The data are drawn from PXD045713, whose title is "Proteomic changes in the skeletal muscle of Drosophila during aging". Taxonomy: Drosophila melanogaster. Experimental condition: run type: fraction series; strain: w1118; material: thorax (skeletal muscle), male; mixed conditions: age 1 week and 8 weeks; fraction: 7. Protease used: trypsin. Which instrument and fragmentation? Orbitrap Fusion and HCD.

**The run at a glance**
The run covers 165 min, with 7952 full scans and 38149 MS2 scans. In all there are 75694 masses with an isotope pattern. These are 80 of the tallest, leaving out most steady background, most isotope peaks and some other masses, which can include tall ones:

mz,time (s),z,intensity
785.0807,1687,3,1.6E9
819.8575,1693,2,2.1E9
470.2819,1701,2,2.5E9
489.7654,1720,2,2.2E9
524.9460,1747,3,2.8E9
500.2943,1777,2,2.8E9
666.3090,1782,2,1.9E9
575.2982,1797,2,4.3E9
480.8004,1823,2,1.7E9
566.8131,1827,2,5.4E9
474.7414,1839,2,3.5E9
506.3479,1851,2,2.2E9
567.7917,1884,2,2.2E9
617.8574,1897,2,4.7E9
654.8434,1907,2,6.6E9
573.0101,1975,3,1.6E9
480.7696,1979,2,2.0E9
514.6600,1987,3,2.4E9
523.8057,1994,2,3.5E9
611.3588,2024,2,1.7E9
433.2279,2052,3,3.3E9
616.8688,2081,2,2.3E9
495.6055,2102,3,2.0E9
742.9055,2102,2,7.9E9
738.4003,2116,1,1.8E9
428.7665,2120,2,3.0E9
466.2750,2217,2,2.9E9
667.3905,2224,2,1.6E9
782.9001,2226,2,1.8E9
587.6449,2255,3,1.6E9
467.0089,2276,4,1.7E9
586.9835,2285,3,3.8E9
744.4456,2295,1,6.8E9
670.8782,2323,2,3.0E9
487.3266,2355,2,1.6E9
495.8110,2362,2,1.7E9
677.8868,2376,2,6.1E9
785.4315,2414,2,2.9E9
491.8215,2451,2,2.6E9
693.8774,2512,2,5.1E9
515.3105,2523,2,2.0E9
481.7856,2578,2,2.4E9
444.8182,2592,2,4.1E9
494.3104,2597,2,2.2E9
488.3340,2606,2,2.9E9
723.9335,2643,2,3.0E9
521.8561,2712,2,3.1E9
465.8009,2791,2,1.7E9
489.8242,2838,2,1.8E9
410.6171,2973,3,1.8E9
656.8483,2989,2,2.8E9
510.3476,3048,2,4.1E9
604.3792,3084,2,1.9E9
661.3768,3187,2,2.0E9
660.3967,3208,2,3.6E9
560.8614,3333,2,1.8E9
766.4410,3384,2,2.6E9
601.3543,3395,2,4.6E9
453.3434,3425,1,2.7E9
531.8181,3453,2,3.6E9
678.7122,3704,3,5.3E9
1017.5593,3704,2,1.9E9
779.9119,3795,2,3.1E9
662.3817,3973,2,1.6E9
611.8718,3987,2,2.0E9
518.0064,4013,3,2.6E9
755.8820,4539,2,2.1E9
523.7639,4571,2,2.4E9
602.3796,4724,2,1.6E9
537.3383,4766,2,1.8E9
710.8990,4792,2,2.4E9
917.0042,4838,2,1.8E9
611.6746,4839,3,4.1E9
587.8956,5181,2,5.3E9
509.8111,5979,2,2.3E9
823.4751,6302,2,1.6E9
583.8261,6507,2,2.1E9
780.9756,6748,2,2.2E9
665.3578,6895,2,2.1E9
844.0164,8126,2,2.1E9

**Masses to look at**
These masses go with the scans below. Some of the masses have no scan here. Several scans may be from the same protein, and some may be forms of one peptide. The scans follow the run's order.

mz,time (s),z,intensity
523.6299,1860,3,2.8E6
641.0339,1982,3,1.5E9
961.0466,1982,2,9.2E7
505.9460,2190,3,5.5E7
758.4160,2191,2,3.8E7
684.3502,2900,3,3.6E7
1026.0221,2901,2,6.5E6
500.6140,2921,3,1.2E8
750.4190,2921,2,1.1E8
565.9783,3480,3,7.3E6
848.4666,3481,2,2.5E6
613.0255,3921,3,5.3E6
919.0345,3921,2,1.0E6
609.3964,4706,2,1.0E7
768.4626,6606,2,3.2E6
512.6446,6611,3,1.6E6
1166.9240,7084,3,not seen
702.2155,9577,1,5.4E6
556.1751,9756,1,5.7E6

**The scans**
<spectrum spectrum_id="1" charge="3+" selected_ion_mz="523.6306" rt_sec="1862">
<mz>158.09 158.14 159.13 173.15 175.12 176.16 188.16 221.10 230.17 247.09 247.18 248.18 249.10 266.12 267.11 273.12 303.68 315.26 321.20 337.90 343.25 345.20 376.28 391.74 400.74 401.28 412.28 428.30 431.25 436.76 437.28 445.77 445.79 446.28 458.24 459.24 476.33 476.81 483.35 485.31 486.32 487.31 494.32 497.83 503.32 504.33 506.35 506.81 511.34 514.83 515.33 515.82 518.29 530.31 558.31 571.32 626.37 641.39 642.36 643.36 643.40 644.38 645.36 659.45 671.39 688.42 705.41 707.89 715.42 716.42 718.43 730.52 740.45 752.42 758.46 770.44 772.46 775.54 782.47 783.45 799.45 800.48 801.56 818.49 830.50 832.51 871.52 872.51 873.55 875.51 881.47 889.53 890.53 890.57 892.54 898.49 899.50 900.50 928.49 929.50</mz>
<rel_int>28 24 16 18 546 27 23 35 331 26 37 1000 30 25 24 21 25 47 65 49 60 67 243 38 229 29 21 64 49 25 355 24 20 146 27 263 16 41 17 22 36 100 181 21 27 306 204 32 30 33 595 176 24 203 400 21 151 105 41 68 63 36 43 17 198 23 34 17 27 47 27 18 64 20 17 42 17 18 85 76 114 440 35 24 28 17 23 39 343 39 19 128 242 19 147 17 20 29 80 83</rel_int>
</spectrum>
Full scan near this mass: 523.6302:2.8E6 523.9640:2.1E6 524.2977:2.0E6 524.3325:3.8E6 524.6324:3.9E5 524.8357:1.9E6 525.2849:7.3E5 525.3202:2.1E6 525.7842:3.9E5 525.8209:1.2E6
Assignment: [TMT6plex]-DNVLQEHQK[TMT6plex] (prob. 99%)
From: Discs large 5, isoform A (Dlg5, Q9VKG8)
Peak annotations:
230.17  tag ion
321.20  y3^2+
345.20  b1
376.28  y1
431.25  a2
459.24  b2
486.32  y2-H2O
487.31  y2-NH3
504.33  y2
530.31  a3
558.31  b3
641.39  y3
643.40  a4
671.39  b4
752.42  y4-H2O
770.44  y4
799.45  b5
881.47  y5-NH3
898.49  y5
900.50  a6
928.49  b6
929.50  b6 isotope

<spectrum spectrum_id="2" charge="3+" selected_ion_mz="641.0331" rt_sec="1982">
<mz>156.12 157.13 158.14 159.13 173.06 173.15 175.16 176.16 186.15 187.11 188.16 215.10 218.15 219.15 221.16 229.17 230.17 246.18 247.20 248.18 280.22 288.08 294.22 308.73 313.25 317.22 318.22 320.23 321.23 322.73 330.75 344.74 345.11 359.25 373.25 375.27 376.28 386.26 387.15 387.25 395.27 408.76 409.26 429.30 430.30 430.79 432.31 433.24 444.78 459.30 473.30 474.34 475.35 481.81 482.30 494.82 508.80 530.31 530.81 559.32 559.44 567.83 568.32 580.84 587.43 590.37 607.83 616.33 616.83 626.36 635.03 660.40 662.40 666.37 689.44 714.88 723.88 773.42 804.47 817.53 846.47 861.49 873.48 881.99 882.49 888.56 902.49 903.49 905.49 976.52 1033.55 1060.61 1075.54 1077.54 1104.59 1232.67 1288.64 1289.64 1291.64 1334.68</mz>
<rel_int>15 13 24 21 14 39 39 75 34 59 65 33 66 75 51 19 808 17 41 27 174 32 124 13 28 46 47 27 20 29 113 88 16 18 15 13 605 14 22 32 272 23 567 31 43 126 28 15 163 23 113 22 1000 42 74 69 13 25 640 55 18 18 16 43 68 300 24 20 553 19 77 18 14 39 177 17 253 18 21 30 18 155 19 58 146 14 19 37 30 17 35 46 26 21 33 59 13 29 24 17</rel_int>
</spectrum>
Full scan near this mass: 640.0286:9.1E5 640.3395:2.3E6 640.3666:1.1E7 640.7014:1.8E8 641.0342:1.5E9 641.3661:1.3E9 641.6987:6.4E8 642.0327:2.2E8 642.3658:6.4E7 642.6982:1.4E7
Assignment: [TMT6plex]-K[TMT6plex]TEAGDGDVDVK[TMT6plex] (prob. 99%)
From: Sh3beta, isoform D (Sh3beta, M9MSK4)
Peak annotations:
173.06  int. GD
187.11  int. DV-CO
215.10  int. DV
230.17  tag ion
288.08  int. DGD
294.22  b1^2+
344.74  b2^2+
345.11  int. GDGD
359.25  y1-NH3
376.28  y1
387.15  int. DGDV
409.26  b3^2+
444.78  b4^2+
473.30  b5^2+
475.35  y2
530.81  b6^2+
559.32  b7^2+
559.44  a1
587.43  b1
590.37  y3
607.83  b8-H2O^2+
616.83  b8^2+
635.03  precursor-H2O^3+
666.37  b9^2+
689.44  y4
714.88  b10-H2O^2+
723.88  b10^2+
773.42  b11^2+
804.47  y5
817.53  b3
861.49  y6
888.56  b4
976.52  y7
1033.55  y8
1060.61  b6
1104.59  y9
1232.67  b8
1334.68  y11

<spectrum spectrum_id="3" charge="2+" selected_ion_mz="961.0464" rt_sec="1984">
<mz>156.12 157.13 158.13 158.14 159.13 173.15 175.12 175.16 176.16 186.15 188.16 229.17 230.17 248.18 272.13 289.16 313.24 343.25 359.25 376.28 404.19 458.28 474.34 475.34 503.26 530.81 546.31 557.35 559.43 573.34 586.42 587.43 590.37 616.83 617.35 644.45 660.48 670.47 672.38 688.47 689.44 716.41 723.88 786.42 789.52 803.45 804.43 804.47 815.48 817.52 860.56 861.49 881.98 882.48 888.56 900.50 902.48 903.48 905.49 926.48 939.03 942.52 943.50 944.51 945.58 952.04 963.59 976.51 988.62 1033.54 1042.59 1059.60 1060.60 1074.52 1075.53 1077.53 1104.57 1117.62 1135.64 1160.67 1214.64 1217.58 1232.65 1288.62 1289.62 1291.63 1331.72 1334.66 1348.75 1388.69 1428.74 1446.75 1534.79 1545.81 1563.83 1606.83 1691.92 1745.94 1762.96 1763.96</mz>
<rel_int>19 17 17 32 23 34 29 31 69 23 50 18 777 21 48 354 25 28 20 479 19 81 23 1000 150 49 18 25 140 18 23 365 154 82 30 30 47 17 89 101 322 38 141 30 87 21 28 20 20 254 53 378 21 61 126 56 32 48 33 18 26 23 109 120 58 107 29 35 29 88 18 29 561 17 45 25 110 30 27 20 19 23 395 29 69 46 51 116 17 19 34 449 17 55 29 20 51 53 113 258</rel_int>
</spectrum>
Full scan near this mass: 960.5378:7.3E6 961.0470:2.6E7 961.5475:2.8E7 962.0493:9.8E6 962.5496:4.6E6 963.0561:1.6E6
The same neutral mass as scan 2, in a different charge state and at about the same time. Shared peaks include that scan's y3, y4, y5, y6, y7, y8, y9 and y11.
Assignment: [TMT6plex]-K[TMT6plex]TEAGDGDVDVK[TMT6plex] (prob. 99%)
From: Sh3beta, isoform D (Sh3beta, M9MSK4)
Peak annotations:
230.17  tag ion
359.25  y1-NH3
376.28  y1
475.34  y2
530.81  b6^2+
559.43  a1
573.34  y3-NH3
587.43  b1
590.37  y3
616.83  b8^2+
660.48  a2
670.47  b2-H2O
688.47  b2
689.44  y4
723.88  b10^2+
789.52  a3
804.47  y5
817.52  b3
860.56  a4
861.49  y6
888.56  b4
945.58  b5
952.04  precursor-H2O^2+
976.51  y7
1033.54  y8
1042.59  b6-H2O
1060.60  b6
1104.57  y9
1117.62  b7
1214.64  b8-H2O
1232.65  b8
1331.72  b9
1334.66  y11
1428.74  b10-H2O
1446.75  b10
1545.81  b11

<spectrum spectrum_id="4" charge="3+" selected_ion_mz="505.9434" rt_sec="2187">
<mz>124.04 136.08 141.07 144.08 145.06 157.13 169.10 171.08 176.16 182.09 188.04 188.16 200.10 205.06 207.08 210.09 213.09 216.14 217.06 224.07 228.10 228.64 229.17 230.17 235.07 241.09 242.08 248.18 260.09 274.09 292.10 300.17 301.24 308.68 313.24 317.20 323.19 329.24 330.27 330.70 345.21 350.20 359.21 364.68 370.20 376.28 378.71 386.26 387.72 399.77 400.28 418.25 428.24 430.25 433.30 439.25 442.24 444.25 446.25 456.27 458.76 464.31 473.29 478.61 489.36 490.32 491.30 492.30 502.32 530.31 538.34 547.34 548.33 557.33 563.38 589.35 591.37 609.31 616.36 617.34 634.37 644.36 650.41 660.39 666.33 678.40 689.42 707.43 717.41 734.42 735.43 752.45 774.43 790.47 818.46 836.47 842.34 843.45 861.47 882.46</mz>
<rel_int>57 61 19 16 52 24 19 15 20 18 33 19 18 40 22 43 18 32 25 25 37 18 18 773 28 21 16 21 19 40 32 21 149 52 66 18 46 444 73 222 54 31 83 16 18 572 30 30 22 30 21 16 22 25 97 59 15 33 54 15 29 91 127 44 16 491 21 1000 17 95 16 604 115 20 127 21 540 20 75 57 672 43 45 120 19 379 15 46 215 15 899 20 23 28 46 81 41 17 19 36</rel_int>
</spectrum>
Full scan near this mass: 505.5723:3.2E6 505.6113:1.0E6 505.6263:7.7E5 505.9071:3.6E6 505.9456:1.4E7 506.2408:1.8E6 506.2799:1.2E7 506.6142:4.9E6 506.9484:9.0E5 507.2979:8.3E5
Assignment: [TMT6plex]-VYVSGM[Oxidation]SGNK[TMT6plex] (prob. 90%)
From: Sh3beta, isoform D (Sh3beta, M9MSK4)
Peak annotations:
136.08  Y immonium
145.06  int. SG
205.06  int. GM[Oxidation]
207.08  int. M[Oxidation]S-CO
217.06  int. M[Oxidation]S-H2O
230.17  tag ion
235.07  int. M[Oxidation]S
274.09  int. SGM[Oxidation]-H2O
292.10  int. SGM[Oxidation]
301.24  a1
308.68  y4-H2O^2+
329.24  b1
376.28  y1
464.31  a2
473.29  y2-NH3
490.32  y2
492.30  b2
530.31  y3-NH3
547.34  y3
563.38  a3
591.37  b3
616.36  y4-H2O
617.34  y4-NH3
634.37  y4
650.41  a4
660.39  b4-H2O
678.40  b4
707.43  a5
717.41  b5-H2O
735.43  b5
774.43  y6-CH4SO
818.46  b6-CH4SO
861.47  y7-CH4SO
882.46  b6

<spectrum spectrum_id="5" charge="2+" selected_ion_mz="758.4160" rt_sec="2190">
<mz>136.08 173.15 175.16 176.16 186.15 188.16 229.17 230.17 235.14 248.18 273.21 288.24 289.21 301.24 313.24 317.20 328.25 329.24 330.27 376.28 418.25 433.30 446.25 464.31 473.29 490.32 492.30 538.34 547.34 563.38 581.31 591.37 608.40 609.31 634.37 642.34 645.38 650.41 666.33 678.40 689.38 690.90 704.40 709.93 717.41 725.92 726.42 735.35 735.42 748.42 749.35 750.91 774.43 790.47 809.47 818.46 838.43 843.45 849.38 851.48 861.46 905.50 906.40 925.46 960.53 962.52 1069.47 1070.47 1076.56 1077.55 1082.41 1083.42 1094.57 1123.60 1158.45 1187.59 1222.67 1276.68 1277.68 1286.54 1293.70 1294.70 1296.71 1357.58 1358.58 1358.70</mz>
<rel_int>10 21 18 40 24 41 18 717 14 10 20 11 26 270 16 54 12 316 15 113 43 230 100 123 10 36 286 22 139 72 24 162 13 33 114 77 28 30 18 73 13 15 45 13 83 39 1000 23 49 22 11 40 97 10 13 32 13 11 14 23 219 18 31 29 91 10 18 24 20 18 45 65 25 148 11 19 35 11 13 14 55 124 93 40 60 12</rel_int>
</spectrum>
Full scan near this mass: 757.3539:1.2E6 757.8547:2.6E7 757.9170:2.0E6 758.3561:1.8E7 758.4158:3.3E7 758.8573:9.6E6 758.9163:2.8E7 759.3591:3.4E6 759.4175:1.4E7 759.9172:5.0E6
Same neutral mass as scan 4, in a different charge state and at about the same time. The peaks in common include that scan's b2, b3, b4, b5, y1, y2, y3 and y4.
Assignment: [TMT6plex]-VYVSGM[Oxidation]SGNK[TMT6plex] (prob. 99%)
From: Sh3beta, isoform D (Sh3beta, M9MSK4)
Peak annotations:
136.08  Y immonium
230.17  tag ion
301.24  a1
329.24  b1
376.28  y1
464.31  a2
473.29  y2-NH3
490.32  y2
492.30  b2
547.34  y3
563.38  a3
591.37  b3
634.37  y4
650.41  a4
678.40  b4
717.41  b5-H2O
726.42  precursor-CH4SO^2+
735.42  b5
774.43  y6-CH4SO
818.46  b6-CH4SO
838.43  y6
861.46  y7-CH4SO
905.50  b7-CH4SO
925.46  y7
960.53  y8-CH4SO
962.52  b8-CH4SO
1076.56  b9-CH4SO
1123.60  y9-CH4SO
1187.59  y9

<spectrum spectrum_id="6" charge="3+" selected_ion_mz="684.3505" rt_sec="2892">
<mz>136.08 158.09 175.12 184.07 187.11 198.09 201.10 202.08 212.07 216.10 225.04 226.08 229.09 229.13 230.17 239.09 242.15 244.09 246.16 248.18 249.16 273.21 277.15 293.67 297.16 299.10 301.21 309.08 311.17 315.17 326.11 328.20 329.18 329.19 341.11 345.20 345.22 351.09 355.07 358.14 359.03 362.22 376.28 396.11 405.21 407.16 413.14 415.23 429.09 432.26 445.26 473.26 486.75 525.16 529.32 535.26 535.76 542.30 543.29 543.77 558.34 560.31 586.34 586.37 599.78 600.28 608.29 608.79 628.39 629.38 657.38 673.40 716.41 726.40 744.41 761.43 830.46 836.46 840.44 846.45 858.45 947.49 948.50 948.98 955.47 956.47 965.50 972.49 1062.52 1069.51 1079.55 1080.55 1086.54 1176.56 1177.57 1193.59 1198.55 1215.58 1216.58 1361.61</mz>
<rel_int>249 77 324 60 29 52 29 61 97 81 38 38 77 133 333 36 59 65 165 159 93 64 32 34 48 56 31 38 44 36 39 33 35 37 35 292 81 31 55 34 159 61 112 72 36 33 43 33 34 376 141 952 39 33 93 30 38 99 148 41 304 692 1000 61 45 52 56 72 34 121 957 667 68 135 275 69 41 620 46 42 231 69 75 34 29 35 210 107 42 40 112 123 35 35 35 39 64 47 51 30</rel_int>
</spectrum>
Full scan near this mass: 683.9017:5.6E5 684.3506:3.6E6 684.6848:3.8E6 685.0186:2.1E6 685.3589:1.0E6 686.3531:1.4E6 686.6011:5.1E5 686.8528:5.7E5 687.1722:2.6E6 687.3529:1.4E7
Assignment: [TMT6plex]-DQLASNNNEYIQSVAR (prob. 99%)
From: V-type proton ATPase subunit H (VhaSFD, Q9V3J1)
Peak annotations:
136.08  Y immonium
158.09  y1-NH3
175.12  y1
184.07  int. SN-H2O
187.11  int. SV
198.09  int. QS-H2O
201.10  int. NN-CO
202.08  int. SN
216.10  int. QS
226.08  int. NE-H2O
229.09  int. NN
229.13  y2-NH3
230.17  tag ion
242.15  int. QL
244.09  int. NE
246.16  y2
249.16  int. YI-CO
277.15  int. YI
297.16  int. QSV-H2O
311.17  int. IQS-H2O
315.17  int. QSV
328.20  y3-NH3
329.18  int. IQS
345.20  b1
345.22  y3
358.14  int. NNE
405.21  int. YIQ
407.16  int. NEY
415.23  y4-NH3
432.26  y4
445.26  a2
473.26  b2
542.30  y5-H2O
543.29  y5-NH3
558.34  a3
560.31  y5
586.34  b3
629.38  a4
657.38  b4
673.40  y6
716.41  a5
726.40  b5-H2O
744.41  b5
830.46  a6
836.46  y7
840.44  b6-H2O
858.45  b6
947.49  y8-H2O
948.50  y8-H2O isotope
955.47  b7-NH3
956.47  b7-NH3 isotope
965.50  y8
972.49  b7
1062.52  y9-NH3
1069.51  b8-NH3
1079.55  y9
1080.55  y9 isotope
1086.54  b8
1176.56  y10-NH3
1177.57  y10-NH3 isotope
1193.59  y10
1198.55  b9-NH3
1215.58  b9
1216.58  b9 isotope
1361.61  b10-NH3

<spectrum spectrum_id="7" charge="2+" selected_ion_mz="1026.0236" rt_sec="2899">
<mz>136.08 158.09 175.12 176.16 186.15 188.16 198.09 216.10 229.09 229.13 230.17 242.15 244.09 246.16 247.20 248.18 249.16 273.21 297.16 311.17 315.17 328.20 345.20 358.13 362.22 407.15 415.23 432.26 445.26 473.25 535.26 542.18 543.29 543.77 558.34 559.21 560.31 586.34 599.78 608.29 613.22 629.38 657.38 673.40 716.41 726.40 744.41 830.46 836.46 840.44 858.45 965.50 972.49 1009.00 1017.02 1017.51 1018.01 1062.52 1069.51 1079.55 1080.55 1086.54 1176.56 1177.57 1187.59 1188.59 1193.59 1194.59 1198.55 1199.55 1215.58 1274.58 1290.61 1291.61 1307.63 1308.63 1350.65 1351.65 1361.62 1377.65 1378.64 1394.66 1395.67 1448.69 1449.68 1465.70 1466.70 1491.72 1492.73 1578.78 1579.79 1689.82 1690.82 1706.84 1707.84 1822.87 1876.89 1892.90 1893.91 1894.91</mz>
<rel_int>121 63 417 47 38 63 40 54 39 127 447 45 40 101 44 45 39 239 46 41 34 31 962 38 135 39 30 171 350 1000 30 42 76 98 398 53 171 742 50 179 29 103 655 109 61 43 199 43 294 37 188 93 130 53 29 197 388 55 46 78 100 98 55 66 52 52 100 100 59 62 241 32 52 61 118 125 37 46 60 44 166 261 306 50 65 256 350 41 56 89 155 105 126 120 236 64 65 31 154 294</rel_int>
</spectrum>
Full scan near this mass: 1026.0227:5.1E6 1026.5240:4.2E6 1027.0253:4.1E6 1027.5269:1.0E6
Same neutral mass as scan 6, in a different charge state and at about the same time. Shared peaks include that scan's y2, y4, y5, y6, y7, y8, y9 and y10.
Assignment: [TMT6plex]-DQLASNNNEYIQSVAR (prob. 99%)
From: V-type proton ATPase subunit H (VhaSFD, Q9V3J1)
Peak annotations:
136.08  Y immonium
158.09  y1-NH3
175.12  y1
198.09  int. QS-H2O
216.10  int. QS
229.09  int. NN
229.13  y2-NH3
230.17  tag ion
242.15  int. QL
244.09  int. NE
246.16  y2
297.16  int. QSV-H2O
315.17  int. QSV
328.20  y3-NH3
345.20  b1
358.13  int. NNE
407.15  int. NEY
415.23  y4-NH3
432.26  y4
445.26  a2
473.25  b2
543.29  y5-NH3
558.34  a3
560.31  y5
586.34  b3
629.38  a4
657.38  b4
673.40  y6
716.41  a5
726.40  b5-H2O
744.41  b5
830.46  a6
836.46  y7
840.44  b6-H2O
858.45  b6
965.50  y8
972.49  b7
1017.02  precursor-H2O^2+
1017.51  precursor-NH3^2+
1018.01  precursor-NH3^2+ isotope
1062.52  y9-NH3
1069.51  b8-NH3
1079.55  y9
1080.55  y9 isotope
1086.54  b8
1176.56  y10-NH3
1177.57  y10-NH3 isotope
1187.59  a9
1188.59  a9 isotope
1193.59  y10
1194.59  y10 isotope
1198.55  b9-NH3
1199.55  b9-NH3 isotope
1215.58  b9
1290.61  y11-NH3
1291.61  y11-NH3 isotope
1307.63  y11
1308.63  y11 isotope
1350.65  a10
1351.65  a10 isotope
1361.62  b10-NH3
1377.65  y12-NH3
1378.64  b10
1394.66  y12
1395.67  y12 isotope
1448.69  y13-NH3
1449.68  y13-NH3 isotope
1465.70  y13
1466.70  y13 isotope
1491.72  b11
1492.73  b11 isotope
1578.78  y14
1579.79  y14 isotope

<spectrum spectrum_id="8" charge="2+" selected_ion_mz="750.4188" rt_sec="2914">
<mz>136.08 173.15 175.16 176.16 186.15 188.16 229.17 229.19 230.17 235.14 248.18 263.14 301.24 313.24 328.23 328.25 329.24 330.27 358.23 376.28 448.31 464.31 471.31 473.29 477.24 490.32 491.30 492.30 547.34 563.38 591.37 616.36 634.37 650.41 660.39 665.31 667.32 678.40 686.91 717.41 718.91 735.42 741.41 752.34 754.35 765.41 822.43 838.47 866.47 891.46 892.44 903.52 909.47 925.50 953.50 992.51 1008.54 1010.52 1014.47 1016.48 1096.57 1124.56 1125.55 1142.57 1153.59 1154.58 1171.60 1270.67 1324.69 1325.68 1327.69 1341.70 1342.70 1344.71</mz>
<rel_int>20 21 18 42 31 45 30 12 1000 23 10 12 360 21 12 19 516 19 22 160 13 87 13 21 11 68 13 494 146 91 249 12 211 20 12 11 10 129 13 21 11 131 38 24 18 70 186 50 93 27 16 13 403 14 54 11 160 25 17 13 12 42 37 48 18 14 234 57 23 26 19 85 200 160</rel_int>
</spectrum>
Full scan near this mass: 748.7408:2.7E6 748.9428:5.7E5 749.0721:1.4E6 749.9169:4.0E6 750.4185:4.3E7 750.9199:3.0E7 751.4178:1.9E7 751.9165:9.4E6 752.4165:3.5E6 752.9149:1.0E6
Relative to scan 4, this peptide measures about 15.99 Da lighter. Recurring here: scan 4's b2, b3, b4, b5, y1, y2, y3 and y4. Shifted by that mass: scan 4's b6 to 866.47.
Assignment: [TMT6plex]-VYVSGMSGNK[TMT6plex] (prob. 99%)
From: Sh3beta, isoform D (Sh3beta, M9MSK4)
Peak annotations:
136.08  Y immonium
230.17  tag ion
235.14  int. YV-CO
263.14  int. YV
301.24  a1
329.24  b1
376.28  y1
464.31  a2
473.29  y2-NH3
490.32  y2
492.30  b2
547.34  y3
563.38  a3
591.37  b3
616.36  y4-H2O
634.37  y4
650.41  a4
660.39  b4-H2O
678.40  b4
717.41  b5-H2O
735.42  b5
741.41  precursor-H2O^2+
765.41  y5
822.43  y6
838.47  a6
866.47  b6
891.46  y7-H2O
892.44  y7-NH3
909.47  y7
925.50  a7
953.50  b7
992.51  b8-H2O
1008.54  y8
1010.52  b8
1096.57  a9
1124.56  b9
1153.59  y9-H2O
1154.58  y9-NH3
1171.60  y9

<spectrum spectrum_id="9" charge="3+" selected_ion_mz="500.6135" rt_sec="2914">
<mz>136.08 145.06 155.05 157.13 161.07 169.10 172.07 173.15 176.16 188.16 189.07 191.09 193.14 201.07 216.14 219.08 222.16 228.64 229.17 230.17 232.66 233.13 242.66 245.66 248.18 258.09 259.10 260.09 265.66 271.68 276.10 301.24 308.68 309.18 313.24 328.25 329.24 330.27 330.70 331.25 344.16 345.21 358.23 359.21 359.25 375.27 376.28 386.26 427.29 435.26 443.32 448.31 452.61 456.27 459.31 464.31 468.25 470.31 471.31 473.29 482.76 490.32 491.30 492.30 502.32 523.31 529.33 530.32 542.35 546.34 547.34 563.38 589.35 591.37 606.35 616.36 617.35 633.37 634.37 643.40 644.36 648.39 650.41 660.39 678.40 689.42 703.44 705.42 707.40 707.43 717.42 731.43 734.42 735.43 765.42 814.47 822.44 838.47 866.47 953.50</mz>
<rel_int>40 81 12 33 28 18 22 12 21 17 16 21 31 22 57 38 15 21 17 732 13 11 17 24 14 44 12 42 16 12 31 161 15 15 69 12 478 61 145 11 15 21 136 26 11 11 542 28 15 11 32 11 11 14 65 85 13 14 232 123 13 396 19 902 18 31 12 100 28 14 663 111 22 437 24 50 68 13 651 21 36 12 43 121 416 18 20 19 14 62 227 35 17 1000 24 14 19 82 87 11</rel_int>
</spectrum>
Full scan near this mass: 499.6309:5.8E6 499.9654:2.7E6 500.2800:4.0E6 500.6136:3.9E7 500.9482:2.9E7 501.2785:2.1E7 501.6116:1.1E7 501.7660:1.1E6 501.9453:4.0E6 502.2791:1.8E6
The same neutral mass as scan 8, at another charge and at about the same time. The peaks in common include that scan's b6, b7, y1, y2, y3, y4, y5 and y6.
Assignment: [TMT6plex]-VYVSGMSGNK[TMT6plex] (prob. 99%)
From: Sh3beta, isoform D (Sh3beta, M9MSK4)
Peak annotations:
136.08  Y immonium
145.06  int. SG
161.07  int. GM-CO
172.07  int. GN
189.07  int. GM
191.09  int. MS-CO
201.07  int. MS-H2O
219.08  int. MS
230.17  tag ion
245.66  y2^2+
258.09  int. SGM-H2O
259.10  int. SGN
265.66  y3-NH3^2+
276.10  int. SGM
301.24  a1
308.68  y4-H2O^2+
309.18  y4-NH3^2+
329.24  b1
359.25  y1-NH3
376.28  y1
464.31  a2
473.29  y2-NH3
490.32  y2
492.30  b2
529.33  y3-H2O
530.32  y3-NH3
547.34  y3
563.38  a3
591.37  b3
616.36  y4-H2O
617.35  y4-NH3
634.37  y4
650.41  a4
660.39  b4-H2O
678.40  b4
707.43  a5
717.42  b5-H2O
735.43  b5
765.42  y5
822.44  y6
838.47  a6
866.47  b6
953.50  b7

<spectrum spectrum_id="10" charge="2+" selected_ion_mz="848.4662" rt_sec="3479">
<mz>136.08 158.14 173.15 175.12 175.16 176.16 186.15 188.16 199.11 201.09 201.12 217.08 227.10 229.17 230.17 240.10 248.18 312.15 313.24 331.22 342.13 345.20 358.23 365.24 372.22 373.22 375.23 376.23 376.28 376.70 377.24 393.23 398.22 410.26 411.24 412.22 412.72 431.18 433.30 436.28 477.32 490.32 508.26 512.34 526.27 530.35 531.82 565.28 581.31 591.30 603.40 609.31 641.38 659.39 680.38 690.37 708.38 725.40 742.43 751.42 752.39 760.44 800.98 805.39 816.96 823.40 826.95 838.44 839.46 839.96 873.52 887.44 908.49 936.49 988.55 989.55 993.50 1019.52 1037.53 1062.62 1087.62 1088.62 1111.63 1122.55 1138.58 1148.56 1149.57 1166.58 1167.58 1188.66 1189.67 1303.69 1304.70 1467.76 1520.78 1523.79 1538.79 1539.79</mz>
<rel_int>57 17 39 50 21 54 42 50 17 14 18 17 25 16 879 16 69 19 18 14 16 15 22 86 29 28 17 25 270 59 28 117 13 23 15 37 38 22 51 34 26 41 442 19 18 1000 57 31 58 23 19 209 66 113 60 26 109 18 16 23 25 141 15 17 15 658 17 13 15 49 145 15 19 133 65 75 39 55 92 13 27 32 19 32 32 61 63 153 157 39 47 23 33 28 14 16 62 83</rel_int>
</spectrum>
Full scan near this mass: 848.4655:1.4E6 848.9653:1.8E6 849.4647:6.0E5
Assignment: [TMT6plex]-YDTVDITEPGK[TMT6plex] (prob. 99%)
From: Sh3beta, isoform D (Sh3beta, M9MSK4)
Peak annotations:
136.08  Y immonium
199.11  int. EP-CO
201.12  int. TV
217.08  int. DT
227.10  int. EP
230.17  tag ion
365.24  a1
376.28  y1
393.23  b1
431.18  int. DTVD
433.30  y2
508.26  b2
512.34  y3-H2O
530.35  y3
581.31  a3
591.30  b3-H2O
609.31  b3
641.38  y4-H2O
659.39  y4
680.38  a4
690.37  b4-H2O
708.38  b4
742.43  y5-H2O
760.44  y5
805.39  b5-H2O
823.40  b5
839.46  precursor-H2O^2+
873.52  y6
908.49  a6
936.49  b6
988.55  y7
989.55  y7 isotope
1019.52  b7-H2O
1037.53  b7
1087.62  y8
1088.62  y8 isotope
1138.58  a8
1148.56  b8-H2O
1149.57  b8-H2O isotope
1166.58  b8
1167.58  b8 isotope
1188.66  y9
1189.67  y9 isotope
1303.69  y10
1304.70  y10 isotope

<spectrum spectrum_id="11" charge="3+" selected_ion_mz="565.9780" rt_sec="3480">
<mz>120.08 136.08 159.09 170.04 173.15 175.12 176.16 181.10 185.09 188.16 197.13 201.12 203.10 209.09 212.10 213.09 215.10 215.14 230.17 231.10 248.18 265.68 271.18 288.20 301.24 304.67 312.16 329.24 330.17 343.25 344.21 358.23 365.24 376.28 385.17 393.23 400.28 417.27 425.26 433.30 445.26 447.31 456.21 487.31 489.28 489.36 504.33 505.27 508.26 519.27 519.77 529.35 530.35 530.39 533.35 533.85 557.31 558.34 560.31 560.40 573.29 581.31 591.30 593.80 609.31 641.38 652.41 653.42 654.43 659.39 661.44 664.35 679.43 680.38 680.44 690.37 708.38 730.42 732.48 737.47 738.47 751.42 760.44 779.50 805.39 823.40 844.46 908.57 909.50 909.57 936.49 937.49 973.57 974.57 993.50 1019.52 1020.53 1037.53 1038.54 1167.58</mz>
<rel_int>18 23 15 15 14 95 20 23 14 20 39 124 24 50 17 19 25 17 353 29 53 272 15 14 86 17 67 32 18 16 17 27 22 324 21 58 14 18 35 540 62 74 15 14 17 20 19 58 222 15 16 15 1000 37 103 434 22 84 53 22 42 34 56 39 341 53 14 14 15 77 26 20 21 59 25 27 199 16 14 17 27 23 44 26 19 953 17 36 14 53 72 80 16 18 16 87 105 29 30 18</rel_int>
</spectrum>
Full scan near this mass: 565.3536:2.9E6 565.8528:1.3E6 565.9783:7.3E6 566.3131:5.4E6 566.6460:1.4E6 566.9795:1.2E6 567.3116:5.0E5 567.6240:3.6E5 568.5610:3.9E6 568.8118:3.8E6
Same neutral mass as scan 10, at another charge and at about the same time. Shared peaks include scan 10's b5, b6, b7, y1, y2, y3, y4 and y5.
Assignment: [TMT6plex]-YDTVDITEPGK[TMT6plex] (prob. 99%)
From: Sh3beta, isoform D (Sh3beta, M9MSK4)
Peak annotations:
136.08  Y immonium
197.13  int. IT-H2O
201.12  int. TV
203.10  int. TE-CO
213.09  int. TE-H2O
215.10  int. VD
215.14  int. IT
230.17  tag ion
231.10  int. TE
265.68  y3^2+
312.16  int. DIT-H2O
330.17  int. DIT
365.24  a1
376.28  y1
385.17  int. TEPG
393.23  b1
433.30  y2
508.26  b2
530.35  y3
581.31  a3
591.30  b3-H2O
609.31  b3
641.38  y4-H2O
659.39  y4
680.38  a4
690.37  b4-H2O
708.38  b4
760.44  y5
805.39  b5-H2O
823.40  b5
936.49  b6
937.49  b6 isotope
1019.52  b7-H2O
1020.53  b7-H2O isotope
1037.53  b7
1038.54  b7 isotope

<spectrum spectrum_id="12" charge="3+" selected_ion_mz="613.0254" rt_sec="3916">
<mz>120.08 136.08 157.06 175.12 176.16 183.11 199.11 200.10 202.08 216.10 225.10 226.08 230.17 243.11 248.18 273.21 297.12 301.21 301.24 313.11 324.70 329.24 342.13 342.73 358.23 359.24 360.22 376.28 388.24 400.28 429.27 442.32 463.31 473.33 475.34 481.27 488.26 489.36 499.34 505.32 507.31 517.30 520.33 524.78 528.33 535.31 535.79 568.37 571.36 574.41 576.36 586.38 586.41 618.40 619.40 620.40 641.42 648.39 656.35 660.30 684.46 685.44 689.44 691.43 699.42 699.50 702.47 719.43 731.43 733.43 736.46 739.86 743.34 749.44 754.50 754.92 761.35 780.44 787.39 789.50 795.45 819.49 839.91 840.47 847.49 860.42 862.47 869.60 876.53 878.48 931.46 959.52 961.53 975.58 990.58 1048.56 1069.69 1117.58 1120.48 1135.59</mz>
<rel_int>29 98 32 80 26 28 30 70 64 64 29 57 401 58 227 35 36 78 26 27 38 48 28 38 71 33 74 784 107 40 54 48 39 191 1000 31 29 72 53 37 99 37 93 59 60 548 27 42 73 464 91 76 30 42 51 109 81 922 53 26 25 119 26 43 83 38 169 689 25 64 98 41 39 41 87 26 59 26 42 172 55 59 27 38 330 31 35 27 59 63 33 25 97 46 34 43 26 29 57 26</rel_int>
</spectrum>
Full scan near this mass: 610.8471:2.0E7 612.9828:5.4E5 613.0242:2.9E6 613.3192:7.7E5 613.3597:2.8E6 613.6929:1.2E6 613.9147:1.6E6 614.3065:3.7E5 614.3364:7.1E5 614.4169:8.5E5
Assignment: [TMT6plex]-ASFLAQNSSQVVK[TMT6plex] (prob. 99%)
From: V-type proton ATPase subunit H (VhaSFD, Q9V3J1)
Peak annotations:
120.08  F immonium
200.10  int. AQ
202.08  int. NS
216.10  int. SQ
230.17  tag ion
243.11  int. QN
273.21  a1
301.21  b1
376.28  y1
388.24  b2
475.34  y2
507.31  a3
517.30  b3-H2O
535.31  b3
574.41  y3
620.40  a4
648.39  b4
684.46  y4-H2O
685.44  y4-NH3
691.43  a5
702.47  y4
719.43  b5
789.50  y5
819.49  a6
847.49  b6
876.53  y6
961.53  b7
990.58  y7
1048.56  b8
1117.58  b9-H2O
1135.59  b9

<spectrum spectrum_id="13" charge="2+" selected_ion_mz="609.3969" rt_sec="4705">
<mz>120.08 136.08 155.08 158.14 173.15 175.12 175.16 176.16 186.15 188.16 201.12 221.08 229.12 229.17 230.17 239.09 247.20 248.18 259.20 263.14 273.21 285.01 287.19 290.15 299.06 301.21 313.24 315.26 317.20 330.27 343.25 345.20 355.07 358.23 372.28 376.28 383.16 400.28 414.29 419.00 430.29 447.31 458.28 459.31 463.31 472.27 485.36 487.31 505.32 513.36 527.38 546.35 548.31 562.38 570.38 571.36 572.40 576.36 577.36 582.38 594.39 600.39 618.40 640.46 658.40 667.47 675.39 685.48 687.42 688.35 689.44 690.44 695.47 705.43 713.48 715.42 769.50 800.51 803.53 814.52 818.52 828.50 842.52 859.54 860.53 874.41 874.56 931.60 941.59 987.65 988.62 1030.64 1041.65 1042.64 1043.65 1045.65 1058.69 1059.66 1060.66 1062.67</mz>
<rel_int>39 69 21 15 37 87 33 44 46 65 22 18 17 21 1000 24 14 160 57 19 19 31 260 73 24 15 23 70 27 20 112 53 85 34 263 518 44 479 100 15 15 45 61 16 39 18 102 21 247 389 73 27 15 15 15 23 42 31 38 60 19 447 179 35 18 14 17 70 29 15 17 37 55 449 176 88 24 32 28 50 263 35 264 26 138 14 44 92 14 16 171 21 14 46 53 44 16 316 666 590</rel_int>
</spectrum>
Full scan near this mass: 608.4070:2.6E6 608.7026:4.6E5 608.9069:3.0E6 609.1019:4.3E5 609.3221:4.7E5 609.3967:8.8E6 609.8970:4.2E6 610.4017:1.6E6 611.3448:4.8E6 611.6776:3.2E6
Assignment: [TMT6plex]-GLSLLEK[TMT6plex] (prob. 75%) / something else (prob. 25%)
From: GEO12050p1 (Dmel\CG13171, Q4QPW4), if the peptide is right
Peak annotations:
230.17  tag ion
259.20  a1
287.19  b1
372.28  a2
376.28  y1
400.28  b2
459.31  a3
487.31  b3
505.32  y2
572.40  a4
582.38  b4-H2O
600.39  b4
618.40  y3
685.48  a5
695.47  b5-H2O
713.48  b5
800.51  y5-H2O
814.52  a6
818.52  y5
842.52  b6
931.60  y6

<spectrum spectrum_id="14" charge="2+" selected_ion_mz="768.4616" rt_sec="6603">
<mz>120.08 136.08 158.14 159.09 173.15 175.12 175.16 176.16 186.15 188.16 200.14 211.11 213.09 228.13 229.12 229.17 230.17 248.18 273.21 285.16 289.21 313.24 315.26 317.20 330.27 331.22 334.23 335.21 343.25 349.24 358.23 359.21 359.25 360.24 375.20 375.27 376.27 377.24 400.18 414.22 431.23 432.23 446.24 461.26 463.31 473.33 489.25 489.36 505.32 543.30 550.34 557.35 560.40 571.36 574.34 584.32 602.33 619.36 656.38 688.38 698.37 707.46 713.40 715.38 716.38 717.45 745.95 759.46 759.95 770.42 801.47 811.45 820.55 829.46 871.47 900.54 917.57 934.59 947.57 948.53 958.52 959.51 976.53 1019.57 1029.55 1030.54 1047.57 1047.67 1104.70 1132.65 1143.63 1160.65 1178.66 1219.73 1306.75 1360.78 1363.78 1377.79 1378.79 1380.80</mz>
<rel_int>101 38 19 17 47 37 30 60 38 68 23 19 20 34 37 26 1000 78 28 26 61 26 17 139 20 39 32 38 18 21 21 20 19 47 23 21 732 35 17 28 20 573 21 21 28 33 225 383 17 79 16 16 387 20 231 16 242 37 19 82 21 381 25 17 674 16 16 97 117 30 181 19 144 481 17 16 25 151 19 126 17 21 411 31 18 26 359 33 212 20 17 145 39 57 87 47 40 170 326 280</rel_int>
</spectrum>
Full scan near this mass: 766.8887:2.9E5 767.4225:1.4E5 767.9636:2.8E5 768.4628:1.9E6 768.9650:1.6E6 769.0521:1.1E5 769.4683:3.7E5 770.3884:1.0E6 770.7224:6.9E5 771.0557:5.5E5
Assignment: [TMT6plex]-SDGLNLFALK[TMT6plex] (prob. 99%)
From: Discs large 5, isoform A (Dlg5, Q9VKG8)
Peak annotations:
120.08  F immonium
200.14  int. LN-CO
228.13  int. LN
230.17  tag ion
285.16  int. GLN
289.21  a1
317.20  b1
359.25  y1-NH3
375.20  int. NLF
376.27  y1
400.18  int. DGLN
414.22  b2-H2O
432.23  b2
446.24  int. NLFA
461.26  a3
489.25  b3
489.36  y2
560.40  y3
574.34  a4
584.32  b4-H2O
602.33  b4
688.38  a5
698.37  b5-H2O
707.46  y4
716.38  b5
759.46  precursor-H2O^2+
759.95  precursor-NH3^2+
801.47  a6
811.45  b6-H2O
820.55  y5
829.46  b6
917.57  y6-NH3
934.59  y6
948.53  a7
958.52  b7-H2O
959.51  b7-NH3
976.53  b7
1019.57  a8
1029.55  b8-H2O
1030.54  b8-NH3
1047.57  b8
1047.67  y7
1104.70  y8
1132.65  a9
1143.63  b9-NH3
1160.65  b9
1219.73  y9

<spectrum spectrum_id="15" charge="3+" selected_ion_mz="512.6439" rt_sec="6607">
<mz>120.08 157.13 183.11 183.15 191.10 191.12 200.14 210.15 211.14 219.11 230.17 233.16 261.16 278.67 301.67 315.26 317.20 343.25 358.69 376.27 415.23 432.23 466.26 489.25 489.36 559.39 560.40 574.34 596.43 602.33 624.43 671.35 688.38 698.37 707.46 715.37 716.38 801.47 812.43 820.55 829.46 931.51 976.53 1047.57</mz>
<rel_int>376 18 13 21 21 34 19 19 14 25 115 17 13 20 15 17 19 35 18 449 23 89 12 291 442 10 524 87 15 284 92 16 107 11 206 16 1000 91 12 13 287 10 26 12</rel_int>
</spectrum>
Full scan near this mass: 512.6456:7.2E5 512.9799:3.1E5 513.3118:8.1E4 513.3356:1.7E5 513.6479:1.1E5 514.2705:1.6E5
Same neutral mass as scan 14, in a different charge state and at about the same time. Shared peaks include scan 14's b6, b7, b8, y1, y2, y3, y4 and y5.
Assignment: [TMT6plex]-SDGLNLFALK[TMT6plex] (prob. 99%)
From: Discs large 5, isoform A (Dlg5, Q9VKG8)
Peak annotations:
120.08  F immonium
191.12  int. FA-CO
219.11  int. FA
230.17  tag ion
233.16  int. LF-CO
261.16  int. LF
317.20  b1
376.27  y1
432.23  b2
489.25  b3
489.36  y2
560.40  y3
574.34  a4
602.33  b4
688.38  a5
698.37  b5-H2O
707.46  y4
716.38  b5
801.47  a6
812.43  b6-NH3
820.55  y5
829.46  b6
976.53  b7
1047.57  b8

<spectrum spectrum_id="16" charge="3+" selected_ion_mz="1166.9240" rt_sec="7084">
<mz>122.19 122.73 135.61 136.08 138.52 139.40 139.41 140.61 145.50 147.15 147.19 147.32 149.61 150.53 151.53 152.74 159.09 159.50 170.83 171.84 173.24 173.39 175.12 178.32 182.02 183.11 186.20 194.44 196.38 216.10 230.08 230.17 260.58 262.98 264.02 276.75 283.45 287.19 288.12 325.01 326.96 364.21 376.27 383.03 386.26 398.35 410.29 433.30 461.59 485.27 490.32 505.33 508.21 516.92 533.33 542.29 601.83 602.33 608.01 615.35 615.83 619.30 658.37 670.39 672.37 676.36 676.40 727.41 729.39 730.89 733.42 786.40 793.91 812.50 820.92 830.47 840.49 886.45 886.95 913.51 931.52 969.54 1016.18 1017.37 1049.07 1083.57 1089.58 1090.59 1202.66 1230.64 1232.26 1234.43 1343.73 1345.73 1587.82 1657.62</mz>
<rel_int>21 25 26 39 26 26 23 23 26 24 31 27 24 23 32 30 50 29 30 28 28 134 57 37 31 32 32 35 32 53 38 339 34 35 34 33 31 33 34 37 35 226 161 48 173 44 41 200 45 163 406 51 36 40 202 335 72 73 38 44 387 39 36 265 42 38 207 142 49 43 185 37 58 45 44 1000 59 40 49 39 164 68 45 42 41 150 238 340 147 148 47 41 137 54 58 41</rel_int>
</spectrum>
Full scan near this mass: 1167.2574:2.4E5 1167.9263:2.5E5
Assignment: [TMT6plex]-GVFHGLENFINEANYM[Oxidation]SQIGTTPGWGGK[TMT6plex] (prob. 99%)
From: Glutamate dehydrogenase, mitochondrial (Gdh, P54385)
Peak annotations:
136.08  Y immonium
159.09  W immonium
216.10  int. SQ
230.17  tag ion
287.19  b1
364.21  b5^2+
376.27  y1
386.26  b2
433.30  y2
485.27  b7^2+
490.32  y3
505.33  a3
533.33  b3
542.29  b8^2+
615.83  b9^2+
670.39  b4
672.37  b10^2+
676.40  y4
727.41  b5
729.39  b11^2+
733.42  y5
793.91  b12^2+
812.50  a6
820.92  b13-NH3^2+
830.47  y6
840.49  b6
886.45  b14^2+
886.95  b14^2+ isotope
913.51  y7-H2O
931.52  y7
969.54  b7
1083.57  b8
1089.58  y9
1202.66  y10
1230.64  b9
1343.73  b10

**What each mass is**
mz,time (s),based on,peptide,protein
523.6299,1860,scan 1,[TMT6plex]-DNVLQEHQK[TMT6plex],Dlg5
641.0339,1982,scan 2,[TMT6plex]-K[TMT6plex]TEAGDGDVDVK[TMT6plex],Sh3beta
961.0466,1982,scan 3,[TMT6plex]-K[TMT6plex]TEAGDGDVDVK[TMT6plex],Sh3beta
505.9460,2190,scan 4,[TMT6plex]-VYVSGM[Oxidation]SGNK[TMT6plex],Sh3beta
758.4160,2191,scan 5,[TMT6plex]-VYVSGM[Oxidation]SGNK[TMT6plex],Sh3beta
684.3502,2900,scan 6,[TMT6plex]-DQLASNNNEYIQSVAR,VhaSFD
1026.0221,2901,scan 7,[TMT6plex]-DQLASNNNEYIQSVAR,VhaSFD
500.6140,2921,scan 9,[TMT6plex]-VYVSGMSGNK[TMT6plex],Sh3beta
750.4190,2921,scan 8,[TMT6plex]-VYVSGMSGNK[TMT6plex],Sh3beta
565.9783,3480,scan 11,[TMT6plex]-YDTVDITEPGK[TMT6plex],Sh3beta
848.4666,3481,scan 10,[TMT6plex]-YDTVDITEPGK[TMT6plex],Sh3beta
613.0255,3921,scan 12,[TMT6plex]-ASFLAQNSSQVVK[TMT6plex],VhaSFD
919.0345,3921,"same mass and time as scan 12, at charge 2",[TMT6plex]-ASFLAQNSSQVVK[TMT6plex],VhaSFD
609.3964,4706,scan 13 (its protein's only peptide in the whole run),[TMT6plex]-GLSLLEK[TMT6plex] (uncertain),"GEO12050p1 (Q4QPW4), if the peptide is right (rests on one peptide)"
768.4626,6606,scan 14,[TMT6plex]-SDGLNLFALK[TMT6plex],Dlg5
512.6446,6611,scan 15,[TMT6plex]-SDGLNLFALK[TMT6plex],Dlg5
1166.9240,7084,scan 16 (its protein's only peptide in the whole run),[TMT6plex]-GVFHGLENFINEANYM[Oxidation]SQIGTTPGWGGK[TMT6plex],Gdh (rests on one peptide)
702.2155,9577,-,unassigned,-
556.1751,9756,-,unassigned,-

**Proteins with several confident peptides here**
- Scans 1, 14 and 15: 2 peptides of Discs large 5, isoform A (Dlg5, Q9VKG8). These scans cover residues 246-254 and 597-606 of its 1916 residues.
- Scans 2, 3, 4, 5, 8, 9, 10 and 11: 3 peptides of Sh3beta, isoform D (Sh3beta, M9MSK4). These scans cover residues 5-14, 34-44 and 138-149 of its 216 residues.
- Scans 6, 7 and 12: 2 peptides of V-type proton ATPase subunit H (VhaSFD, Q9V3J1). These scans cover residues 60-72 and 167-182 of its 468 residues.